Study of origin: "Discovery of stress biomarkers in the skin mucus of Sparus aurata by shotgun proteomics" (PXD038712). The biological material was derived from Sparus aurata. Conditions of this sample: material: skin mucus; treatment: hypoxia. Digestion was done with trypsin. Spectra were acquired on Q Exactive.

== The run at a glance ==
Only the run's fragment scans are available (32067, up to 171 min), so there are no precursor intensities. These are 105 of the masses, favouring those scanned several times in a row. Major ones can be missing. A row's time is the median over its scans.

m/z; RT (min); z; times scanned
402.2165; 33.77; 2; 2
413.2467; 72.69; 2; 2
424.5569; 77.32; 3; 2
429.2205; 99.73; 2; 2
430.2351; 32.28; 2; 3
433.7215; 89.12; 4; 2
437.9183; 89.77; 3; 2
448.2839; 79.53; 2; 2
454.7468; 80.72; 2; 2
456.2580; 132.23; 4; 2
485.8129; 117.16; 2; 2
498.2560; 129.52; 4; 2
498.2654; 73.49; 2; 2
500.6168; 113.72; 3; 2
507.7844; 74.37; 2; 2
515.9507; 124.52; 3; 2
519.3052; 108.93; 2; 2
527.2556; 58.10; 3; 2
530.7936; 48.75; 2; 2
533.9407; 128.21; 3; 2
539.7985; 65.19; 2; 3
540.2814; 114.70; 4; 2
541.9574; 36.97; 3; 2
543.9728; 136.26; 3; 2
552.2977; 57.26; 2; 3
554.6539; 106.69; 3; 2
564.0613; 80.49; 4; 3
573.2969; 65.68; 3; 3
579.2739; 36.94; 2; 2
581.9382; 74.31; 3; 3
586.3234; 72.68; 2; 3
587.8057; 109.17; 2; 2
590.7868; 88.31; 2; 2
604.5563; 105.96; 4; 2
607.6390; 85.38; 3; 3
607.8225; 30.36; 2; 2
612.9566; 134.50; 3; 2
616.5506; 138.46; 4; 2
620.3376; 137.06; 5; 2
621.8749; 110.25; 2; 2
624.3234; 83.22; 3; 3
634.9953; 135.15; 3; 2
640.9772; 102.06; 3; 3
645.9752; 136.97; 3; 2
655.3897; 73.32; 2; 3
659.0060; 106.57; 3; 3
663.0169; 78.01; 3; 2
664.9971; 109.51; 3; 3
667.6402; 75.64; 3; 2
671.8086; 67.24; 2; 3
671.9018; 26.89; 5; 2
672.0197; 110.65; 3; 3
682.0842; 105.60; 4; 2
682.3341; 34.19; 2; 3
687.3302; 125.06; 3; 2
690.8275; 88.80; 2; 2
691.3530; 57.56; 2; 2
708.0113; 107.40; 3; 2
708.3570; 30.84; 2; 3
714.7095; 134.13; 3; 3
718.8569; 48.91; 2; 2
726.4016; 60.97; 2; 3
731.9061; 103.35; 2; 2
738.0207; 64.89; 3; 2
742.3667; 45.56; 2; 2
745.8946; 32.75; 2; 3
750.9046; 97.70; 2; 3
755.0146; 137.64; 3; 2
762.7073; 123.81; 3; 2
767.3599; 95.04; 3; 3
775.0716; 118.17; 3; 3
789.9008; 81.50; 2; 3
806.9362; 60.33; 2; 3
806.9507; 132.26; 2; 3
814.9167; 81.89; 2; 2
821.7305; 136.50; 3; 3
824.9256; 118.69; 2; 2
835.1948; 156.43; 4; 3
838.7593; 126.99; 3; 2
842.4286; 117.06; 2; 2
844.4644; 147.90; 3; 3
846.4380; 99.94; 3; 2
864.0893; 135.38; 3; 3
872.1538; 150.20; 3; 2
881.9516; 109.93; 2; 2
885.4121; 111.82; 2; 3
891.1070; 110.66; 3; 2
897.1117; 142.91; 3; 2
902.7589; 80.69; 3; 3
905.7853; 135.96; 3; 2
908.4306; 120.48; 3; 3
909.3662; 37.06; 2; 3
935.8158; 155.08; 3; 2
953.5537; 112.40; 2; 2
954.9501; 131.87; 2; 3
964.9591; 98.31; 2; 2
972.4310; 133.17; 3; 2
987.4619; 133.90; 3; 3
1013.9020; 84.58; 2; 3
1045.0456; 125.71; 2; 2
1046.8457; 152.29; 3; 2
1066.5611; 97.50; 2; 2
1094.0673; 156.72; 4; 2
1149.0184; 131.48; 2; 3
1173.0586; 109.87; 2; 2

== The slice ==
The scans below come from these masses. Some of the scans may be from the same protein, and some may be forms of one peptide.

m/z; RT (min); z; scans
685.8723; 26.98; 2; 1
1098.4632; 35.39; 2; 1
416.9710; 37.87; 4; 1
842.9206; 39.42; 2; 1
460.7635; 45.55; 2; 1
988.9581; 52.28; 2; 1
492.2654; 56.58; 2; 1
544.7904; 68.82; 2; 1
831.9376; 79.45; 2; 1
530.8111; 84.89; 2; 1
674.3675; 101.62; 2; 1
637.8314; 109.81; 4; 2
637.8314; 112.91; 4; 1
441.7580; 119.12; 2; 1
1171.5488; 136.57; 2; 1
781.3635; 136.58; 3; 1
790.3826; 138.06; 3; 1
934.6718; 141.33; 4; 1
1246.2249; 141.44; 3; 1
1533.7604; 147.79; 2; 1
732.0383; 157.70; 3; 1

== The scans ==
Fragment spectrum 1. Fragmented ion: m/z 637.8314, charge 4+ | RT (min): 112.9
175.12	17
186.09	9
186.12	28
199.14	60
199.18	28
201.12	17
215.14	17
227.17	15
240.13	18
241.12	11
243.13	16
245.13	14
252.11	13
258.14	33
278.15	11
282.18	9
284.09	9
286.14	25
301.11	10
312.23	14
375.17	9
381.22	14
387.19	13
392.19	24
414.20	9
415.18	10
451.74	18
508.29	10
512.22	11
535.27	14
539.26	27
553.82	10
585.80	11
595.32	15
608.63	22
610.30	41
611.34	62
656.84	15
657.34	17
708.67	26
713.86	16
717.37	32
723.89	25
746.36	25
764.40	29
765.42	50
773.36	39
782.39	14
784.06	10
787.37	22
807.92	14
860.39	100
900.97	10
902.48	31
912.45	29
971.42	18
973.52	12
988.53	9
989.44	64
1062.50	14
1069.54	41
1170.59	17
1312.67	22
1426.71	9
Call: VVILGQDPYHNPNQAHGLSFSVR (confidence 0.99)
Protein: Uracil-DNA glycosylase (UNG, A0A671XGT1)
Annotation:
y1	175.12
b2	199.14
internal GLS-H2O	240.13
internal GLS	258.14
internal GQD	301.11
b3	312.23
internal LGQD	414.20
y8 2+	451.74
y4	508.29
internal PYHN	512.22
y5	595.32
y16 3+	608.63
y12 2+	656.84
y12 2+ M+1	657.34
y19 3+	708.67
y13 2+	713.86
y20 3+	746.36
y7	765.42
y14 2+	782.39
y21 3+	784.06
y8	902.48
y16 2+	912.45
y9	973.52
y19 2+	1062.50
y12	1312.67
y13	1426.71

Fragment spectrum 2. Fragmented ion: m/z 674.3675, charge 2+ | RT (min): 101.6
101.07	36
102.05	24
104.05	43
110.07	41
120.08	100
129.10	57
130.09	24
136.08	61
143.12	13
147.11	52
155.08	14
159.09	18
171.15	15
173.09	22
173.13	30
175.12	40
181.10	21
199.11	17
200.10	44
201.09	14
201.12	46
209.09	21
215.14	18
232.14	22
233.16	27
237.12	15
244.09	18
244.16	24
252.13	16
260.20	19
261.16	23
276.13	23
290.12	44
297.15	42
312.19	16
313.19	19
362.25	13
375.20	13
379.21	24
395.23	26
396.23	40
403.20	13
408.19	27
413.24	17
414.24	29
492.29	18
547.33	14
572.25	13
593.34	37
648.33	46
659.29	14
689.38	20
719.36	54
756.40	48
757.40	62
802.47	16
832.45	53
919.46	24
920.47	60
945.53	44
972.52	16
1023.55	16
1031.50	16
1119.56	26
Call: TGMILLAGEVTSR (confidence 0.99)
Protein: S-adenosylmethionine synthase (MAT2A, A0A671UVG1)
Annotation:
immonium E	102.05
immonium M	104.05
y1	175.12
b3	290.12
a4	375.20
b4	403.20
y6	648.33
y7	719.36
y8	832.45
y9	945.53
Probable second peptide in the scan: EPAQYYTLFGR (2+), giving y2 232.14, y3 379.21, y4 492.29, y5 593.34, y6 756.40, y7 919.46

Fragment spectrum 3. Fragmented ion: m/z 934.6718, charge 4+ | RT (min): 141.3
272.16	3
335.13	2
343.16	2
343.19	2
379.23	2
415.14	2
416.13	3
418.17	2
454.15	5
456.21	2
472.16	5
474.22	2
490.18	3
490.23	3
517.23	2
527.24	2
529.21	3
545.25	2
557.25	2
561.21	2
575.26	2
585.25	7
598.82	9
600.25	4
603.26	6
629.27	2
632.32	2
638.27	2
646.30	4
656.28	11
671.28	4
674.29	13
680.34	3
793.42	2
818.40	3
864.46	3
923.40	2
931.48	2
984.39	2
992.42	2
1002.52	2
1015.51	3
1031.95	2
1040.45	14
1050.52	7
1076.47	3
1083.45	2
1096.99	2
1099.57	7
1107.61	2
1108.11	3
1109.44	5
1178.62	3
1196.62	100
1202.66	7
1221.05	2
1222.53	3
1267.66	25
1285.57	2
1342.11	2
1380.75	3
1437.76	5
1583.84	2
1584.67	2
Call: YGNTVDMNSALETFIPHSSSPQHIEEC[Carbamidomethyl]C[Carbamidomethyl]GWLR (confidence 0.90)
Protein: Glycogen debranching enzyme (AGL, A0A671UFB2)
Annotation:
b3	335.13
b4-H2O	418.17
b5-H2O	517.23
y9-NH3 2+	603.26
y10-H2O 2+	671.28
y15 2+	923.40
y17-NH3 2+	1031.95
y17 2+	1040.45
y18 2+	1096.99
y8	1109.44
y20 2+	1221.05
y9	1222.53
y21 2+	1285.57
y22 2+	1342.11

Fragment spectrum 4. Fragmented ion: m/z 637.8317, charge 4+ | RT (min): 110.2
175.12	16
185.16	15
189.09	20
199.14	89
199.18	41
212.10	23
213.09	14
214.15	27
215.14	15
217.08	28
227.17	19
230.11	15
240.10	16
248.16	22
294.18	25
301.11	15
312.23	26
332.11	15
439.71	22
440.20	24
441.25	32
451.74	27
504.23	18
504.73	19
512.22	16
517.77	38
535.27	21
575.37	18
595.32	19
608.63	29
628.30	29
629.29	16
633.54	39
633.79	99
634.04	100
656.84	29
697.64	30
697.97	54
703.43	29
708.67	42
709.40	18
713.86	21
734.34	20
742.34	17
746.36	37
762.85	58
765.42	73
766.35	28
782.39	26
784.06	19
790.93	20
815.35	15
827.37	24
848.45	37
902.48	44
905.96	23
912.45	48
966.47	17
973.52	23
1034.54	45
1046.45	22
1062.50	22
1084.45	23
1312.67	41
The same precursor as scan 1, but 3 min earlier. Recurring here: that scan's y13 2+, y14 2+, y16 2+, y16 3+, y19 2+, y19 3+, y20 3+ and y21 3+.
Call: VVILGQDPYHNPNQAHGLSFSVR (confidence 0.99)
Protein: Uracil-DNA glycosylase (UNG, A0A671XGT1)
Annotation:
y1	175.12
b2	199.14
internal GQD	301.11
b3	312.23
y8 2+	451.74
internal PYHN	512.22
y5	595.32
y16 3+	608.63
y12 2+	656.84
y19 3+	708.67
y13 2+	713.86
y20 3+	746.36
y7	765.42
y14 2+	782.39
y21 3+	784.06
y8	902.48
y16 2+	912.45
y9	973.52
y19 2+	1062.50
y12	1312.67

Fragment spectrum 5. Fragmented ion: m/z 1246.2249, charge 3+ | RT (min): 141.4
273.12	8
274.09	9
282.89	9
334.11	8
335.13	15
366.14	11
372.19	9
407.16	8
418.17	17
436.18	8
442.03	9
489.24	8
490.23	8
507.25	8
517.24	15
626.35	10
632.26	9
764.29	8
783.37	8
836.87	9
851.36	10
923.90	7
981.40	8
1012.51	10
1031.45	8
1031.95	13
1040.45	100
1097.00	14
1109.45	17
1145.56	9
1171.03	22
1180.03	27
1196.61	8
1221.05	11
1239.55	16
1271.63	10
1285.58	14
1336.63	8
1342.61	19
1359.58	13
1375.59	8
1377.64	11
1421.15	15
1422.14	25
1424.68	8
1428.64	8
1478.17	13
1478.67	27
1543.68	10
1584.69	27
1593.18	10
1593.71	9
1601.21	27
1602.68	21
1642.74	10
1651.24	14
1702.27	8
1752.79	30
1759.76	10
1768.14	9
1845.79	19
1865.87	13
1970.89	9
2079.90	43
Call: YGNTVDMNSALETFIPHSSSPQHIEEC[Carbamidomethyl]C[Carbamidomethyl]GWLR isolated at M+1 (confidence 0.85) or none of these (confidence 0.15)
Protein: Glycogen debranching enzyme (AGL, A0A671UFB2)
Annotation:
internal GNT	273.12
b3	335.13
internal GNTV	372.19
b4-H2O	418.17
b4	436.18
b5-H2O	517.24
b6-H2O	632.26
b7-NH3	764.29
y6	851.36
y17-H2O 2+	1031.45
y17-NH3 2+	1031.95
y17 2+	1040.45
y18 2+	1097.00
y8	1109.45
b22-H2O 2+	1180.03
y20 2+	1221.05
y21 2+	1285.58
y10	1359.58
y23 2+	1377.64
y24 2+	1421.15
y25 2+	1478.17
y25 2+ M+1	1478.67
b14	1543.68
y12	1584.69
y27 2+	1601.21
y15	1845.79
y17	2079.90

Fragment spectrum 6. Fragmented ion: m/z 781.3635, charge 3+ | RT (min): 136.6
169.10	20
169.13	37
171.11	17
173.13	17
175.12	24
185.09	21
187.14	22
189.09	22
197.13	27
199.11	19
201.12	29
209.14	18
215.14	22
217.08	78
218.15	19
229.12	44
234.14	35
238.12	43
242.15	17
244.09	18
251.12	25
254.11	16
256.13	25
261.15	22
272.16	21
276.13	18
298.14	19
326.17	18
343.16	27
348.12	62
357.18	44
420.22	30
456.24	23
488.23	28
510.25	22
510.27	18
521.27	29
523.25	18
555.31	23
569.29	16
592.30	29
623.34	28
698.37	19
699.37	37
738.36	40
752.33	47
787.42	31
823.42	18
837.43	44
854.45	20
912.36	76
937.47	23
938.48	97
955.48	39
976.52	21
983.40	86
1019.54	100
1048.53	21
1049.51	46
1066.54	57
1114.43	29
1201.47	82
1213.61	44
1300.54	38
Call: SALDSLPSSAIVSMAC[Carbamidomethyl]C[Carbamidomethyl]ATGSTR (confidence 0.99)
Protein: Glycogen debranching enzyme (AGL, A0A671UFB2)
Annotation:
y1	175.12
b3	272.16
internal PSSA	343.16
y4	420.22
internal PSSAI	456.24
y5	521.27
internal PSSAIV	555.31
b6-H2O	569.29
y6	592.30
y7	752.33
y8	912.36
y9	983.40
y10	1114.43
y11	1201.47
y12	1300.54

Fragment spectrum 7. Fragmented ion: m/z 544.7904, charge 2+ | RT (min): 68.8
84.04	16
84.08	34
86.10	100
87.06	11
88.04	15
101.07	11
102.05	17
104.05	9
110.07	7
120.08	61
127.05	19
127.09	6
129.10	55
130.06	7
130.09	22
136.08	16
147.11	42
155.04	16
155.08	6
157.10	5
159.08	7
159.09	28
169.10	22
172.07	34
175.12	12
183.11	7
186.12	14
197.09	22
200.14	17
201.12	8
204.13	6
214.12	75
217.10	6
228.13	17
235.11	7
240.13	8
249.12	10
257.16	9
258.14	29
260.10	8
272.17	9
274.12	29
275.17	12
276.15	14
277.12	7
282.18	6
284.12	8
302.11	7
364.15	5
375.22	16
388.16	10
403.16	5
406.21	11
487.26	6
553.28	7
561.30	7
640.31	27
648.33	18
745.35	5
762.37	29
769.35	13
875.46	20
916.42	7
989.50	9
Call: VNINSWVEK (confidence 0.99)
Protein: Serpin B6 (LOC115569722, A0A671Z2S3)
Annotation:
immonium E-H2O	84.04
immonium K-NH3	84.08
immonium L/I	86.10
immonium N	87.06
immonium E	102.05
y1-H2O	129.10
y1-NH3	130.09
y1	147.11
immonium W	159.09
a2	186.12
b2-NH3	197.09
internal NI-CO	200.14
b2	214.12
internal NI	228.13
y2-H2O	258.14
internal SW	274.12
y2	276.15
y3	375.22
internal NSW	388.16
y4	561.30
y5	648.33
y6-NH3	745.35
y6	762.37
y7	875.46
y8	989.50

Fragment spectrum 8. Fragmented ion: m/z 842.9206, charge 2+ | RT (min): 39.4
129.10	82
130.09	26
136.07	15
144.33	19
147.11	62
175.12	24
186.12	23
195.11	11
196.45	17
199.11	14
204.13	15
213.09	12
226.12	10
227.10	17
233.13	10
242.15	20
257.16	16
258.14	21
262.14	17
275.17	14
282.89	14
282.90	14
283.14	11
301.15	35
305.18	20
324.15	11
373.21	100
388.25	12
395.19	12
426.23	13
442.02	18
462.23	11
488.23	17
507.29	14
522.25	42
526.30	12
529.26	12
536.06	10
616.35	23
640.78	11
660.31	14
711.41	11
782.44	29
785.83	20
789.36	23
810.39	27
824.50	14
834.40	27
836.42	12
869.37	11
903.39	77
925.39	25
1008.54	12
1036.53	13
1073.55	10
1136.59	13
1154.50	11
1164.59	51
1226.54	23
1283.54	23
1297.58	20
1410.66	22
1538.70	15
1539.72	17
Call: RGSVMEENPPEALQK (confidence 0.99)
Protein: Glycogen debranching enzyme (AGL, A0A671UFB2)
Annotation:
y1-H2O	129.10
y1-NH3	130.09
y1	147.11
y2-H2O	257.16
y2-NH3	258.14
y2	275.17
internal PPE	324.15
y3	388.25
internal PPEA	395.19
b12-NH3 2+	640.78
b6	660.31
y7	782.44
b7	789.36
precursor-NH3 2+	834.40
b8	903.39
b11	1226.54
b12	1297.58
b13	1410.66
b14	1538.70
b14 M+1	1539.72

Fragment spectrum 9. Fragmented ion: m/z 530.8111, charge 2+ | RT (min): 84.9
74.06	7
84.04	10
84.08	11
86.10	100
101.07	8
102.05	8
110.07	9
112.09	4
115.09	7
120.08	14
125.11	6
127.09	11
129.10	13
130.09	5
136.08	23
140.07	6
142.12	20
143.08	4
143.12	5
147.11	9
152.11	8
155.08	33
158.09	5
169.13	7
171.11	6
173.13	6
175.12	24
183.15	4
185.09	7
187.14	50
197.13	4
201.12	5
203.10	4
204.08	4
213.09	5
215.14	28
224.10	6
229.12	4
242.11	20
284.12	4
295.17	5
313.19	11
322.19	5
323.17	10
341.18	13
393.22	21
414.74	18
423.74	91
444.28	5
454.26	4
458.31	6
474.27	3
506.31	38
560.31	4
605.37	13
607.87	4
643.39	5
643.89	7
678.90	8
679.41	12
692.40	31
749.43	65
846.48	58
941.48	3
Call: LTPGSVIAFR (confidence 0.99)
Protein: Glycogen debranching enzyme (AGL, A0A671UFB2)
Annotation:
immonium T	74.06
immonium L/I	86.10
immonium R-NH3	112.09
immonium F	120.08
internal PG-CO	127.09
internal PG	155.08
y1-NH3	158.09
y1	175.12
a2	187.14
b2-H2O	197.13
b2	215.14
internal PGS-H2O	224.10
internal PGS	242.11
y2	322.19
internal PGSV	341.18
y3	393.22
y8-H2O 2+	414.74
y8 2+	423.74
internal PGSVI	454.26
y9 2+	474.27
y4	506.31
y5	605.37
y6	692.40
y7	749.43
y8	846.48

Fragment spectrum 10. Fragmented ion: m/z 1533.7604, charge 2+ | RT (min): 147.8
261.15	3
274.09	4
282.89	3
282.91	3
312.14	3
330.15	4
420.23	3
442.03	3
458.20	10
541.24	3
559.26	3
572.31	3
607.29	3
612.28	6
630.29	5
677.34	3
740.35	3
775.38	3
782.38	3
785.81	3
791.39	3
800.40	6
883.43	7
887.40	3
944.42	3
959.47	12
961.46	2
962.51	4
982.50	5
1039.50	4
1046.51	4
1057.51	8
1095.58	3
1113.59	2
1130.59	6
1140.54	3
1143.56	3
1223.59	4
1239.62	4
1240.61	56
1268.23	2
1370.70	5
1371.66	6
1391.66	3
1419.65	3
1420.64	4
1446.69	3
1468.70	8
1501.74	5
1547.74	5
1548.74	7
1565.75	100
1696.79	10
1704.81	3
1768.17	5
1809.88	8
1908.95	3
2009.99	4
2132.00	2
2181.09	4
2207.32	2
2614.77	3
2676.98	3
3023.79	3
Call: WAPMTQTAGLTVLMPPMPPSPANAWC[Carbamidomethyl]LK (confidence 0.99)
Protein: Alpha-L-fucosidase (FUCA1, A0A671U1Y4)
Annotation:
internal PMT-H2O	312.14
internal PMT	330.15
y3	420.23
internal PMTQ	458.20
internal PMTQT	559.26
internal PPMPPS	607.29
internal PMTQTA	630.29
y5	677.34
y6	791.39
b8	887.40
b9	944.42
y8	959.47
b10-H2O	1039.50
y9	1046.51
b10	1057.51
b11-H2O	1140.54
y10	1143.56
y11-NH3	1223.59
b12-H2O	1239.62
y11	1240.61
b13	1370.70
y12	1371.66
y13	1468.70
b14	1501.74
y14-H2O	1547.74
y14-NH3	1548.74
y14	1565.75
y15	1696.79
y16	1809.88
y17	1908.95
y18	2009.99

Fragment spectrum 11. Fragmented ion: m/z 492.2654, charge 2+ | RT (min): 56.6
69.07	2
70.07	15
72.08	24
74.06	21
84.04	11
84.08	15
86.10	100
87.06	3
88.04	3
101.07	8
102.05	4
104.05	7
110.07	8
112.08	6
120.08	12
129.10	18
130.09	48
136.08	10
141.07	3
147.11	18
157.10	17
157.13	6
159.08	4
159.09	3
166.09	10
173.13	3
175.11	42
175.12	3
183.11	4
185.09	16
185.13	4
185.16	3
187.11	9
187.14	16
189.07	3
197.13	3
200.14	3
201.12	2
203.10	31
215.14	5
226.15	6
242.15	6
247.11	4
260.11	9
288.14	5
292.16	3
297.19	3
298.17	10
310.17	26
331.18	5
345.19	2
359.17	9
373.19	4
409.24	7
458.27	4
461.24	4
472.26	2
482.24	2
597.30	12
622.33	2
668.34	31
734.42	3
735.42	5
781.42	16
Call: TALM[Oxidation]AAVYK (confidence 0.85) or none of these (confidence 0.15)
Protein: ATP-binding cassette, sub-family C (CFTR/MRP), member 2 (abcc2, A0A671YF49)
Annotation:
immonium V	72.08
a1	74.06
immonium K-NH3	84.08
immonium L/I	86.10
immonium M	104.05
y1-H2O	129.10
y1-NH3	130.09
immonium Y	136.08
y1	147.11
internal AAV	242.15
y2-H2O	292.16
y2	310.17
y3	409.24

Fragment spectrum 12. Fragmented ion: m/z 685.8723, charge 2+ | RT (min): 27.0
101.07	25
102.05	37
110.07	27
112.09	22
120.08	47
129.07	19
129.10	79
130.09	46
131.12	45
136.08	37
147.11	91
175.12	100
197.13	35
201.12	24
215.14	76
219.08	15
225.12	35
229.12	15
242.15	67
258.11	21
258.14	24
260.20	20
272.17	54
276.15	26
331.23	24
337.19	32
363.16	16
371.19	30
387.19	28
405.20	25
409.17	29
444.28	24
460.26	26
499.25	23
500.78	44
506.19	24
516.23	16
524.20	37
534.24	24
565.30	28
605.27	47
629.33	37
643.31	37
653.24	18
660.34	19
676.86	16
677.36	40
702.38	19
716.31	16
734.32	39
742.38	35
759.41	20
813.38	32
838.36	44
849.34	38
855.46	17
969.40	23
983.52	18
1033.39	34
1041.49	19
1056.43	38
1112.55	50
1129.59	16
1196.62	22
Call: IQEQLVAERER (confidence 0.99)
Protein: GTPase IMAP family member 4-like (LOC115595766, A0A671XD59)
Annotation:
immonium Q	101.07
immonium E	102.05
immonium R-NH3	112.09
y1	175.12
b2-NH3	225.12
b2	242.15
b3	371.19
y3	460.26
b4	499.25
y8 2+	500.78
y9 2+	565.30
y10 2+	629.33
y5-NH3	643.31
y5	660.34
precursor-H2O 2+	676.86
precursor-NH3 2+	677.36
y6-NH3	742.38
y6	759.41
y7-NH3	855.46
y8-NH3	983.52
y9	1129.59
b10	1196.62

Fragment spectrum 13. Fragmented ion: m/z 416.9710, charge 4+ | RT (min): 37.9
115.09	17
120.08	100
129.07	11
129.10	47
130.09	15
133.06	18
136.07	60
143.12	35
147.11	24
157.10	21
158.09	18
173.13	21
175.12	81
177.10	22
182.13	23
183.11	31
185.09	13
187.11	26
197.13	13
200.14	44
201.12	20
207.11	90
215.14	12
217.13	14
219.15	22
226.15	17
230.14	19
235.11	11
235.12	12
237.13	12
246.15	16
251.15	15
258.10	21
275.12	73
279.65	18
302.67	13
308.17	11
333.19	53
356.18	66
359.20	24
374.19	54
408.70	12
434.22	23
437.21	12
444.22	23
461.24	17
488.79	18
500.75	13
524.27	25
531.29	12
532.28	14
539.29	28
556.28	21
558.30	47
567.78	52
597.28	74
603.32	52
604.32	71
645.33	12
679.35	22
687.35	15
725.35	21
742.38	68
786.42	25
Call: HHVLEAVHPSPQSAR (confidence 0.99)
Protein: Uracil-DNA glycosylase (UNG, A0A671XGT1)
Annotation:
y1-NH3	158.09
y1	175.12
y2	246.15
b2	275.12
y5 2+	279.65
internal AVH	308.17
y3	333.19
b3-H2O	356.18
b3	374.19
internal EAVH	437.21
y4-NH3	444.22
y4	461.24
y5	558.30
y6	645.33
b6	687.35
y7-NH3	725.35
y7	742.38
b7	786.42

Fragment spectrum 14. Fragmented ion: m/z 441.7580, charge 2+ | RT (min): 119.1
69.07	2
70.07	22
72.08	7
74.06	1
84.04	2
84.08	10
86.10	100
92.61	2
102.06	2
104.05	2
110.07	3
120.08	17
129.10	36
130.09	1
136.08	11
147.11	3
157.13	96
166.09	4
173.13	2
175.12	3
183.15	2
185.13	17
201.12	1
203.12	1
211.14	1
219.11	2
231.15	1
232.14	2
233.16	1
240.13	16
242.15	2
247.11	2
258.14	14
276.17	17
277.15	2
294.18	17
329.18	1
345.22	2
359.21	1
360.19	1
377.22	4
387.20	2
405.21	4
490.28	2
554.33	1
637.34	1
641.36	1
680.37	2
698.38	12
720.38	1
Call: AIGSLFKF (confidence 0.99)
Protein: GTPase IMAP family member 4-like (LOC115595766, A0A671XD59)
Annotation:
immonium K-NH3	84.08
immonium L/I	86.10
immonium F	120.08
a2	157.13
y1	166.09
internal SL-CO	173.13
b2	185.13
internal SL	201.12
internal IGS-H2O	240.13
b3	242.15
internal IGS	258.14
y2-H2O	276.17
y2-NH3	277.15
y2	294.18
b4	329.18
internal GSLF	405.21
y4	554.33
y5	641.36
y6-H2O	680.37
y6	698.38

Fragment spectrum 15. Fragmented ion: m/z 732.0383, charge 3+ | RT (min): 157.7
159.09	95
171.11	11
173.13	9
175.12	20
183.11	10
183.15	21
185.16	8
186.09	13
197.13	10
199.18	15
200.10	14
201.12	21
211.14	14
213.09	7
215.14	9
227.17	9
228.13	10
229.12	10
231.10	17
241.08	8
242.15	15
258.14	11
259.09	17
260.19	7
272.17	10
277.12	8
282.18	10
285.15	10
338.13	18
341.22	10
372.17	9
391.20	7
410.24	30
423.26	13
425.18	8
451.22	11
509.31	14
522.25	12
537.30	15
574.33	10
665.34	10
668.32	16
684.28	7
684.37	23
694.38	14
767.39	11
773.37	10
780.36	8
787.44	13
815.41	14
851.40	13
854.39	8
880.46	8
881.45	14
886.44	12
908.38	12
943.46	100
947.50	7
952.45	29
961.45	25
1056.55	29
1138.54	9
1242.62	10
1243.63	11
Call: EEPLAQVGQWLGAMFNYLK (confidence 0.99)
Protein: Glycogen debranching enzyme (AGL, A0A671UFB2)
Annotation:
immonium W	159.09
internal LG	171.11
internal PL-CO	183.15
internal GQ	186.09
internal AQ	200.10
internal PL	211.14
internal QV	228.13
a2	231.10
b2-H2O	241.08
internal LGA	242.15
b2	259.09
y2	260.19
internal PLA	282.18
internal QVG	285.15
b3-H2O	338.13
internal GQW	372.17
internal NYL	391.20
internal PLAQ	410.24
y3	423.26
internal FNY	425.18
b4-H2O	451.22
internal PLAQV	509.31
b5-H2O	522.25
y4	537.30
b6	668.32
y5	684.37
b7	767.39
y6	815.41
y7	886.44
y8	943.46
y9	1056.55
b10	1138.54
y10	1242.62
y10 M+1	1243.63

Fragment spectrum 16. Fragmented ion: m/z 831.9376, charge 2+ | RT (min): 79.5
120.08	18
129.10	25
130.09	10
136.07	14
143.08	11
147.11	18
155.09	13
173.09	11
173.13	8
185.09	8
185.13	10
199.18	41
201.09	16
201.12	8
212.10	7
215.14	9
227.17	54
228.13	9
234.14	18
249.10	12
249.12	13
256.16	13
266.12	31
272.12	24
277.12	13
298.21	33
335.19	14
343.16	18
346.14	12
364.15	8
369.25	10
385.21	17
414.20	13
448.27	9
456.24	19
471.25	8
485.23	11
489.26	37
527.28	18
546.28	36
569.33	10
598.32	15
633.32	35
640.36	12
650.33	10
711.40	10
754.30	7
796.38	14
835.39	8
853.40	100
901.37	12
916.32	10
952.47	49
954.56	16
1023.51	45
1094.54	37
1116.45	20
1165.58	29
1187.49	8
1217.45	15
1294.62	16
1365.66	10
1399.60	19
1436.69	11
Call: unknown

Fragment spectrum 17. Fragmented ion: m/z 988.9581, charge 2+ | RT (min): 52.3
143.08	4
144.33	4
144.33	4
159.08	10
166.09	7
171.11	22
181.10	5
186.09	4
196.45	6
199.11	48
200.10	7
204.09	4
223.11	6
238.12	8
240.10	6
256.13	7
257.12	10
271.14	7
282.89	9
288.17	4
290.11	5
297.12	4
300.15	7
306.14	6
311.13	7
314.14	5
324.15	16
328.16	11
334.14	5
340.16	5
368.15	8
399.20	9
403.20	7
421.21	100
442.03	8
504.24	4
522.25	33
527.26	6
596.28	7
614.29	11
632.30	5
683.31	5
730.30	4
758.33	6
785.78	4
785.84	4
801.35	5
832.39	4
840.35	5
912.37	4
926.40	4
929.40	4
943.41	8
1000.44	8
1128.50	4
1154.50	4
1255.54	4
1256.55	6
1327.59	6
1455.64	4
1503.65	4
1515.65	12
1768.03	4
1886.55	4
Call: AAQQGASSGGQGQQAQTPTGF (confidence 0.99)
Protein: Casein kinase I isoform alpha (CSNK1A1, A0A671VMJ9)
Annotation:
b2	143.08
internal AS	159.08
y1	166.09
internal TP-CO	171.11
internal TP-H2O	181.10
internal QG	186.09
internal TP	199.11
internal AQ	200.10
y2	223.11
internal PTG-H2O	238.12
internal PTG	256.13
internal QQ	257.12
b3	271.14
internal TPT	300.15
y3-H2O	306.14
internal QQG	314.14
y3	324.15
internal AQQ	328.16
b4	399.20
y4-H2O	403.20
y4	421.21
y5-H2O	504.24
y5	522.25
b6	527.26
b7-H2O	596.28
b7	614.29
y6-H2O	632.30
b8-H2O	683.31
b9	758.33
b11	943.41
b12	1000.44
b13	1128.50
b14	1256.55
b15	1327.59
b16	1455.64

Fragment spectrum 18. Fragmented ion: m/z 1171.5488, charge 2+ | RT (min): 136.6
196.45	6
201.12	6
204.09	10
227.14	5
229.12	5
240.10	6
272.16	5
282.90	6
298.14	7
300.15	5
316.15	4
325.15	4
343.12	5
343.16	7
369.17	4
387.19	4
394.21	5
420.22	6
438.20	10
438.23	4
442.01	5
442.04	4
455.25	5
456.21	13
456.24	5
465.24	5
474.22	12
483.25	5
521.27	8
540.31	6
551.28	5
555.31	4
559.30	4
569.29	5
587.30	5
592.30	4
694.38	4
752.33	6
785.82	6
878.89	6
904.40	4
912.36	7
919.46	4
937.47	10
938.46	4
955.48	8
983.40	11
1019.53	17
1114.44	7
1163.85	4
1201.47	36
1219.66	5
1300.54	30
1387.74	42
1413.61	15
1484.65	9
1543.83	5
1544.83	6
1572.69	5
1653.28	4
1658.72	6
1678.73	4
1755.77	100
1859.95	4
Same neutral mass as scan 6, in a different charge state and at about the same time. The peaks in common include scan 6's y5, y6, y7, y8, y9, y10, y11 and y12.
Call: SALDSLPSSAIVSMAC[Carbamidomethyl]C[Carbamidomethyl]ATGSTR (confidence 0.99)
Protein: Glycogen debranching enzyme (AGL, A0A671UFB2)
Annotation:
internal SL	201.12
internal LD	229.12
b3	272.16
internal LDS-H2O	298.14
internal ALD	300.15
internal LDS	316.15
internal PSSA	343.16
b4-H2O	369.17
b4	387.19
y4	420.22
b5-H2O	456.21
internal PSSAI	456.24
b5	474.22
y5	521.27
internal PSSAIV	555.31
a6	559.30
b6-H2O	569.29
b6	587.30
y6	592.30
y7	752.33
y8	912.36
y9	983.40
y10	1114.44
y11	1201.47
y12	1300.54
y13	1413.61
y14	1484.65
y16	1658.72
y17	1755.77
Probable second peptide in the scan: ASGPGLNTTGVPASLPVEFTIDAK (2+), giving b6 483.25, y6 694.38, b11 955.48, y9 1019.53, y11 1219.66, y13 1387.74, y15 1543.83

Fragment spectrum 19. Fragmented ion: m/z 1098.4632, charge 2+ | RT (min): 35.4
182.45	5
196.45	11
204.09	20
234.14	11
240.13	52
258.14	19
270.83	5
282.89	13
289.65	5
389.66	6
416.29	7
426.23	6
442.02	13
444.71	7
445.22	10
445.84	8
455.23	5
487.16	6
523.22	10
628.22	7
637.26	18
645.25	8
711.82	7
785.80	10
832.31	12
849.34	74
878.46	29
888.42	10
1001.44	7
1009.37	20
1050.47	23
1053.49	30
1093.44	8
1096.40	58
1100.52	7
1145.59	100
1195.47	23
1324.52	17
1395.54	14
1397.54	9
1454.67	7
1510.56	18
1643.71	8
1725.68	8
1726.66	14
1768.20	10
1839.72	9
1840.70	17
Call: GTVVNSQDAEVSC[Carbamidomethyl]PDNC[Carbamidomethyl]ESK (confidence 0.99)
Protein: RanBP-type and C3HC4-type zinc finger-containing protein 1 (rbck1, A0A671WSP6)
Annotation:
y2	234.14
b3-H2O	240.13
b3	258.14
internal C[Carbamidomethyl]PDN	487.16
y4	523.22
y5	637.26
y7-NH3	832.31
y7	849.34
y8	1009.37
y9	1096.40
b11	1100.52
y10	1195.47
y11	1324.52
y12	1395.54
y13	1510.56
y16	1839.72

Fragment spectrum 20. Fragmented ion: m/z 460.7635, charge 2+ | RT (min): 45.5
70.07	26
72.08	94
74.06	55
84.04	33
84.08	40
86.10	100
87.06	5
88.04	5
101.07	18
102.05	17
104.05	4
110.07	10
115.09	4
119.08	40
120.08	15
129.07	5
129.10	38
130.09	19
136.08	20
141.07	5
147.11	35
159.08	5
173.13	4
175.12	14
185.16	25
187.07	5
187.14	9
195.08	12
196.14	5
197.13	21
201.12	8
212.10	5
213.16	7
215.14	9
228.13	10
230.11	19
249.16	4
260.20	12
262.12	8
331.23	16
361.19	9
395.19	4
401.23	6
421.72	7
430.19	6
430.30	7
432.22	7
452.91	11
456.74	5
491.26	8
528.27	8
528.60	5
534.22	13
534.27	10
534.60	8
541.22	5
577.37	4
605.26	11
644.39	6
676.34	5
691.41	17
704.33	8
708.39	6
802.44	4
Call: TQNFVALK (confidence 0.99)
Protein: Alpha-L-fucosidase (FUCA1, A0A671U1Y4)
Annotation:
immonium V	72.08
a1	74.06
immonium Q-NH3	84.04
immonium K-NH3	84.08
immonium L/I	86.10
immonium N	87.06
immonium Q	101.07
immonium F	120.08
y1-H2O	129.10
y1-NH3	130.09
y1	147.11
b2-H2O	212.10
b2	230.11
y2	260.20
internal NF	262.12
y3	331.23
internal NFV	361.19
y4	430.30
internal NFVA	432.22
y5	577.37
y6	691.41
y7-NH3	802.44

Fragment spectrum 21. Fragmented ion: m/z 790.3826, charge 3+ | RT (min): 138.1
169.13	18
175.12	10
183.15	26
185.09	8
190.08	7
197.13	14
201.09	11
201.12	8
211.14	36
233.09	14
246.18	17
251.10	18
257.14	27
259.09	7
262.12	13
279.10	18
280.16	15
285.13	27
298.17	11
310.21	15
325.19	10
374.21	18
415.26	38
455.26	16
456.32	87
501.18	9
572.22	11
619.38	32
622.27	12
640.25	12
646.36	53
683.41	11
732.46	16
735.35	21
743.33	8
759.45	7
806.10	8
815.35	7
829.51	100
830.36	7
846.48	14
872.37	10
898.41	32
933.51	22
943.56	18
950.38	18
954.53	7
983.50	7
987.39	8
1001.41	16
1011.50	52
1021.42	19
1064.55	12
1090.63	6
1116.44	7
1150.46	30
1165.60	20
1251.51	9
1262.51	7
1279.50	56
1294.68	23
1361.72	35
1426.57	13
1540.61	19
Call: YDGEAREEAEEFNPLYPLVK (confidence 0.99)
Protein: GTPase IMAP family member 4-like (LOC115595766, A0A671XD59)
Annotation:
internal PL-CO	183.15
internal EA	201.09
internal PL	211.14
y2	246.18
a2	251.10
internal EE	259.09
internal FN	262.12
b2	279.10
internal PLV	310.21
internal NPL	325.19
internal PLY	374.21
y7 2+	415.26
y4	456.32
y5	619.38
b11 2+	640.25
internal PLYPLV	683.41
y6	732.46
y7	829.51
y8	943.56
b8	950.38
b9	1021.42
y9	1090.63
b10	1150.46
a11	1251.51
b11	1279.50
b12	1426.57
b13	1540.61

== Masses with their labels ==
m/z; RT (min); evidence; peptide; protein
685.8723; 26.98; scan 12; IQEQLVAERER; GTPase IMAP family member 4-like (A0A671XD59)
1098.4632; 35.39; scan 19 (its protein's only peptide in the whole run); GTVVNSQDAEVSC[Carbamidomethyl]PDNC[Carbamidomethyl]ESK; rbck1 (rests on one peptide)
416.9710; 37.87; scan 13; HHVLEAVHPSPQSAR; UNG
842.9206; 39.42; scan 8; RGSVMEENPPEALQK; AGL
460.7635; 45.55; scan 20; TQNFVALK; FUCA1
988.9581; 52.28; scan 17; AAQQGASSGGQGQQAQTPTGF; CSNK1A1
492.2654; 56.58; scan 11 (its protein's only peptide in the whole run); TALM[Oxidation]AAVYK; abcc2 (rests on one peptide)
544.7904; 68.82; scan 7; VNINSWVEK; Serpin B6 (A0A671Z2S3)
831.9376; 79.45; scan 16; not assigned; -
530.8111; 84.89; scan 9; LTPGSVIAFR; AGL
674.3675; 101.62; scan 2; TGMILLAGEVTSR; MAT2A
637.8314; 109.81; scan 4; VVILGQDPYHNPNQAHGLSFSVR; UNG
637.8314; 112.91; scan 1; VVILGQDPYHNPNQAHGLSFSVR; UNG
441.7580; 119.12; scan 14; AIGSLFKF; GTPase IMAP family member 4-like (A0A671XD59)
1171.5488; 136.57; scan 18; SALDSLPSSAIVSMAC[Carbamidomethyl]C[Carbamidomethyl]ATGSTR; AGL
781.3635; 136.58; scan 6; SALDSLPSSAIVSMAC[Carbamidomethyl]C[Carbamidomethyl]ATGSTR; AGL
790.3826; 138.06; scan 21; YDGEAREEAEEFNPLYPLVK; GTPase IMAP family member 4-like (A0A671XD59)
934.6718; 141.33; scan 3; YGNTVDMNSALETFIPHSSSPQHIEEC[Carbamidomethyl]C[Carbamidomethyl]GWLR; AGL
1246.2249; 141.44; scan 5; YGNTVDMNSALETFIPHSSSPQHIEEC[Carbamidomethyl]C[Carbamidomethyl]GWLR isolated at M+1; AGL
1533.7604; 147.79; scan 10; WAPMTQTAGLTVLMPPMPPSPANAWC[Carbamidomethyl]LK; FUCA1
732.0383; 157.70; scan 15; EEPLAQVGQWLGAMFNYLK; AGL

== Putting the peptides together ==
- Scans 1, 4 and 13: 2 peptides of Uracil-DNA glycosylase (UNG, A0A671XGT1). These scans cover residues 132-154 and 254-268 of its 297 residues.
- Scans 3, 5, 6, 8, 9, 15 and 18: 5 peptides of Glycogen debranching enzyme (AGL, A0A671UFB2). These scans cover residues 354-385, 646-668, 850-859, 886-900 and 988-1006 of its 1542 residues.
- Scans 10 and 20: 2 peptides of Alpha-L-fucosidase (FUCA1, A0A671U1Y4). These scans cover residues 195-202 and 426-453 of its 458 residues.
- Scans 12, 14 and 21: 3 peptides of GTPase IMAP family member 4-like (LOC115595766, A0A671XD59). These scans cover residues 320-330, 398-417 and 439-446 of its 446 residues.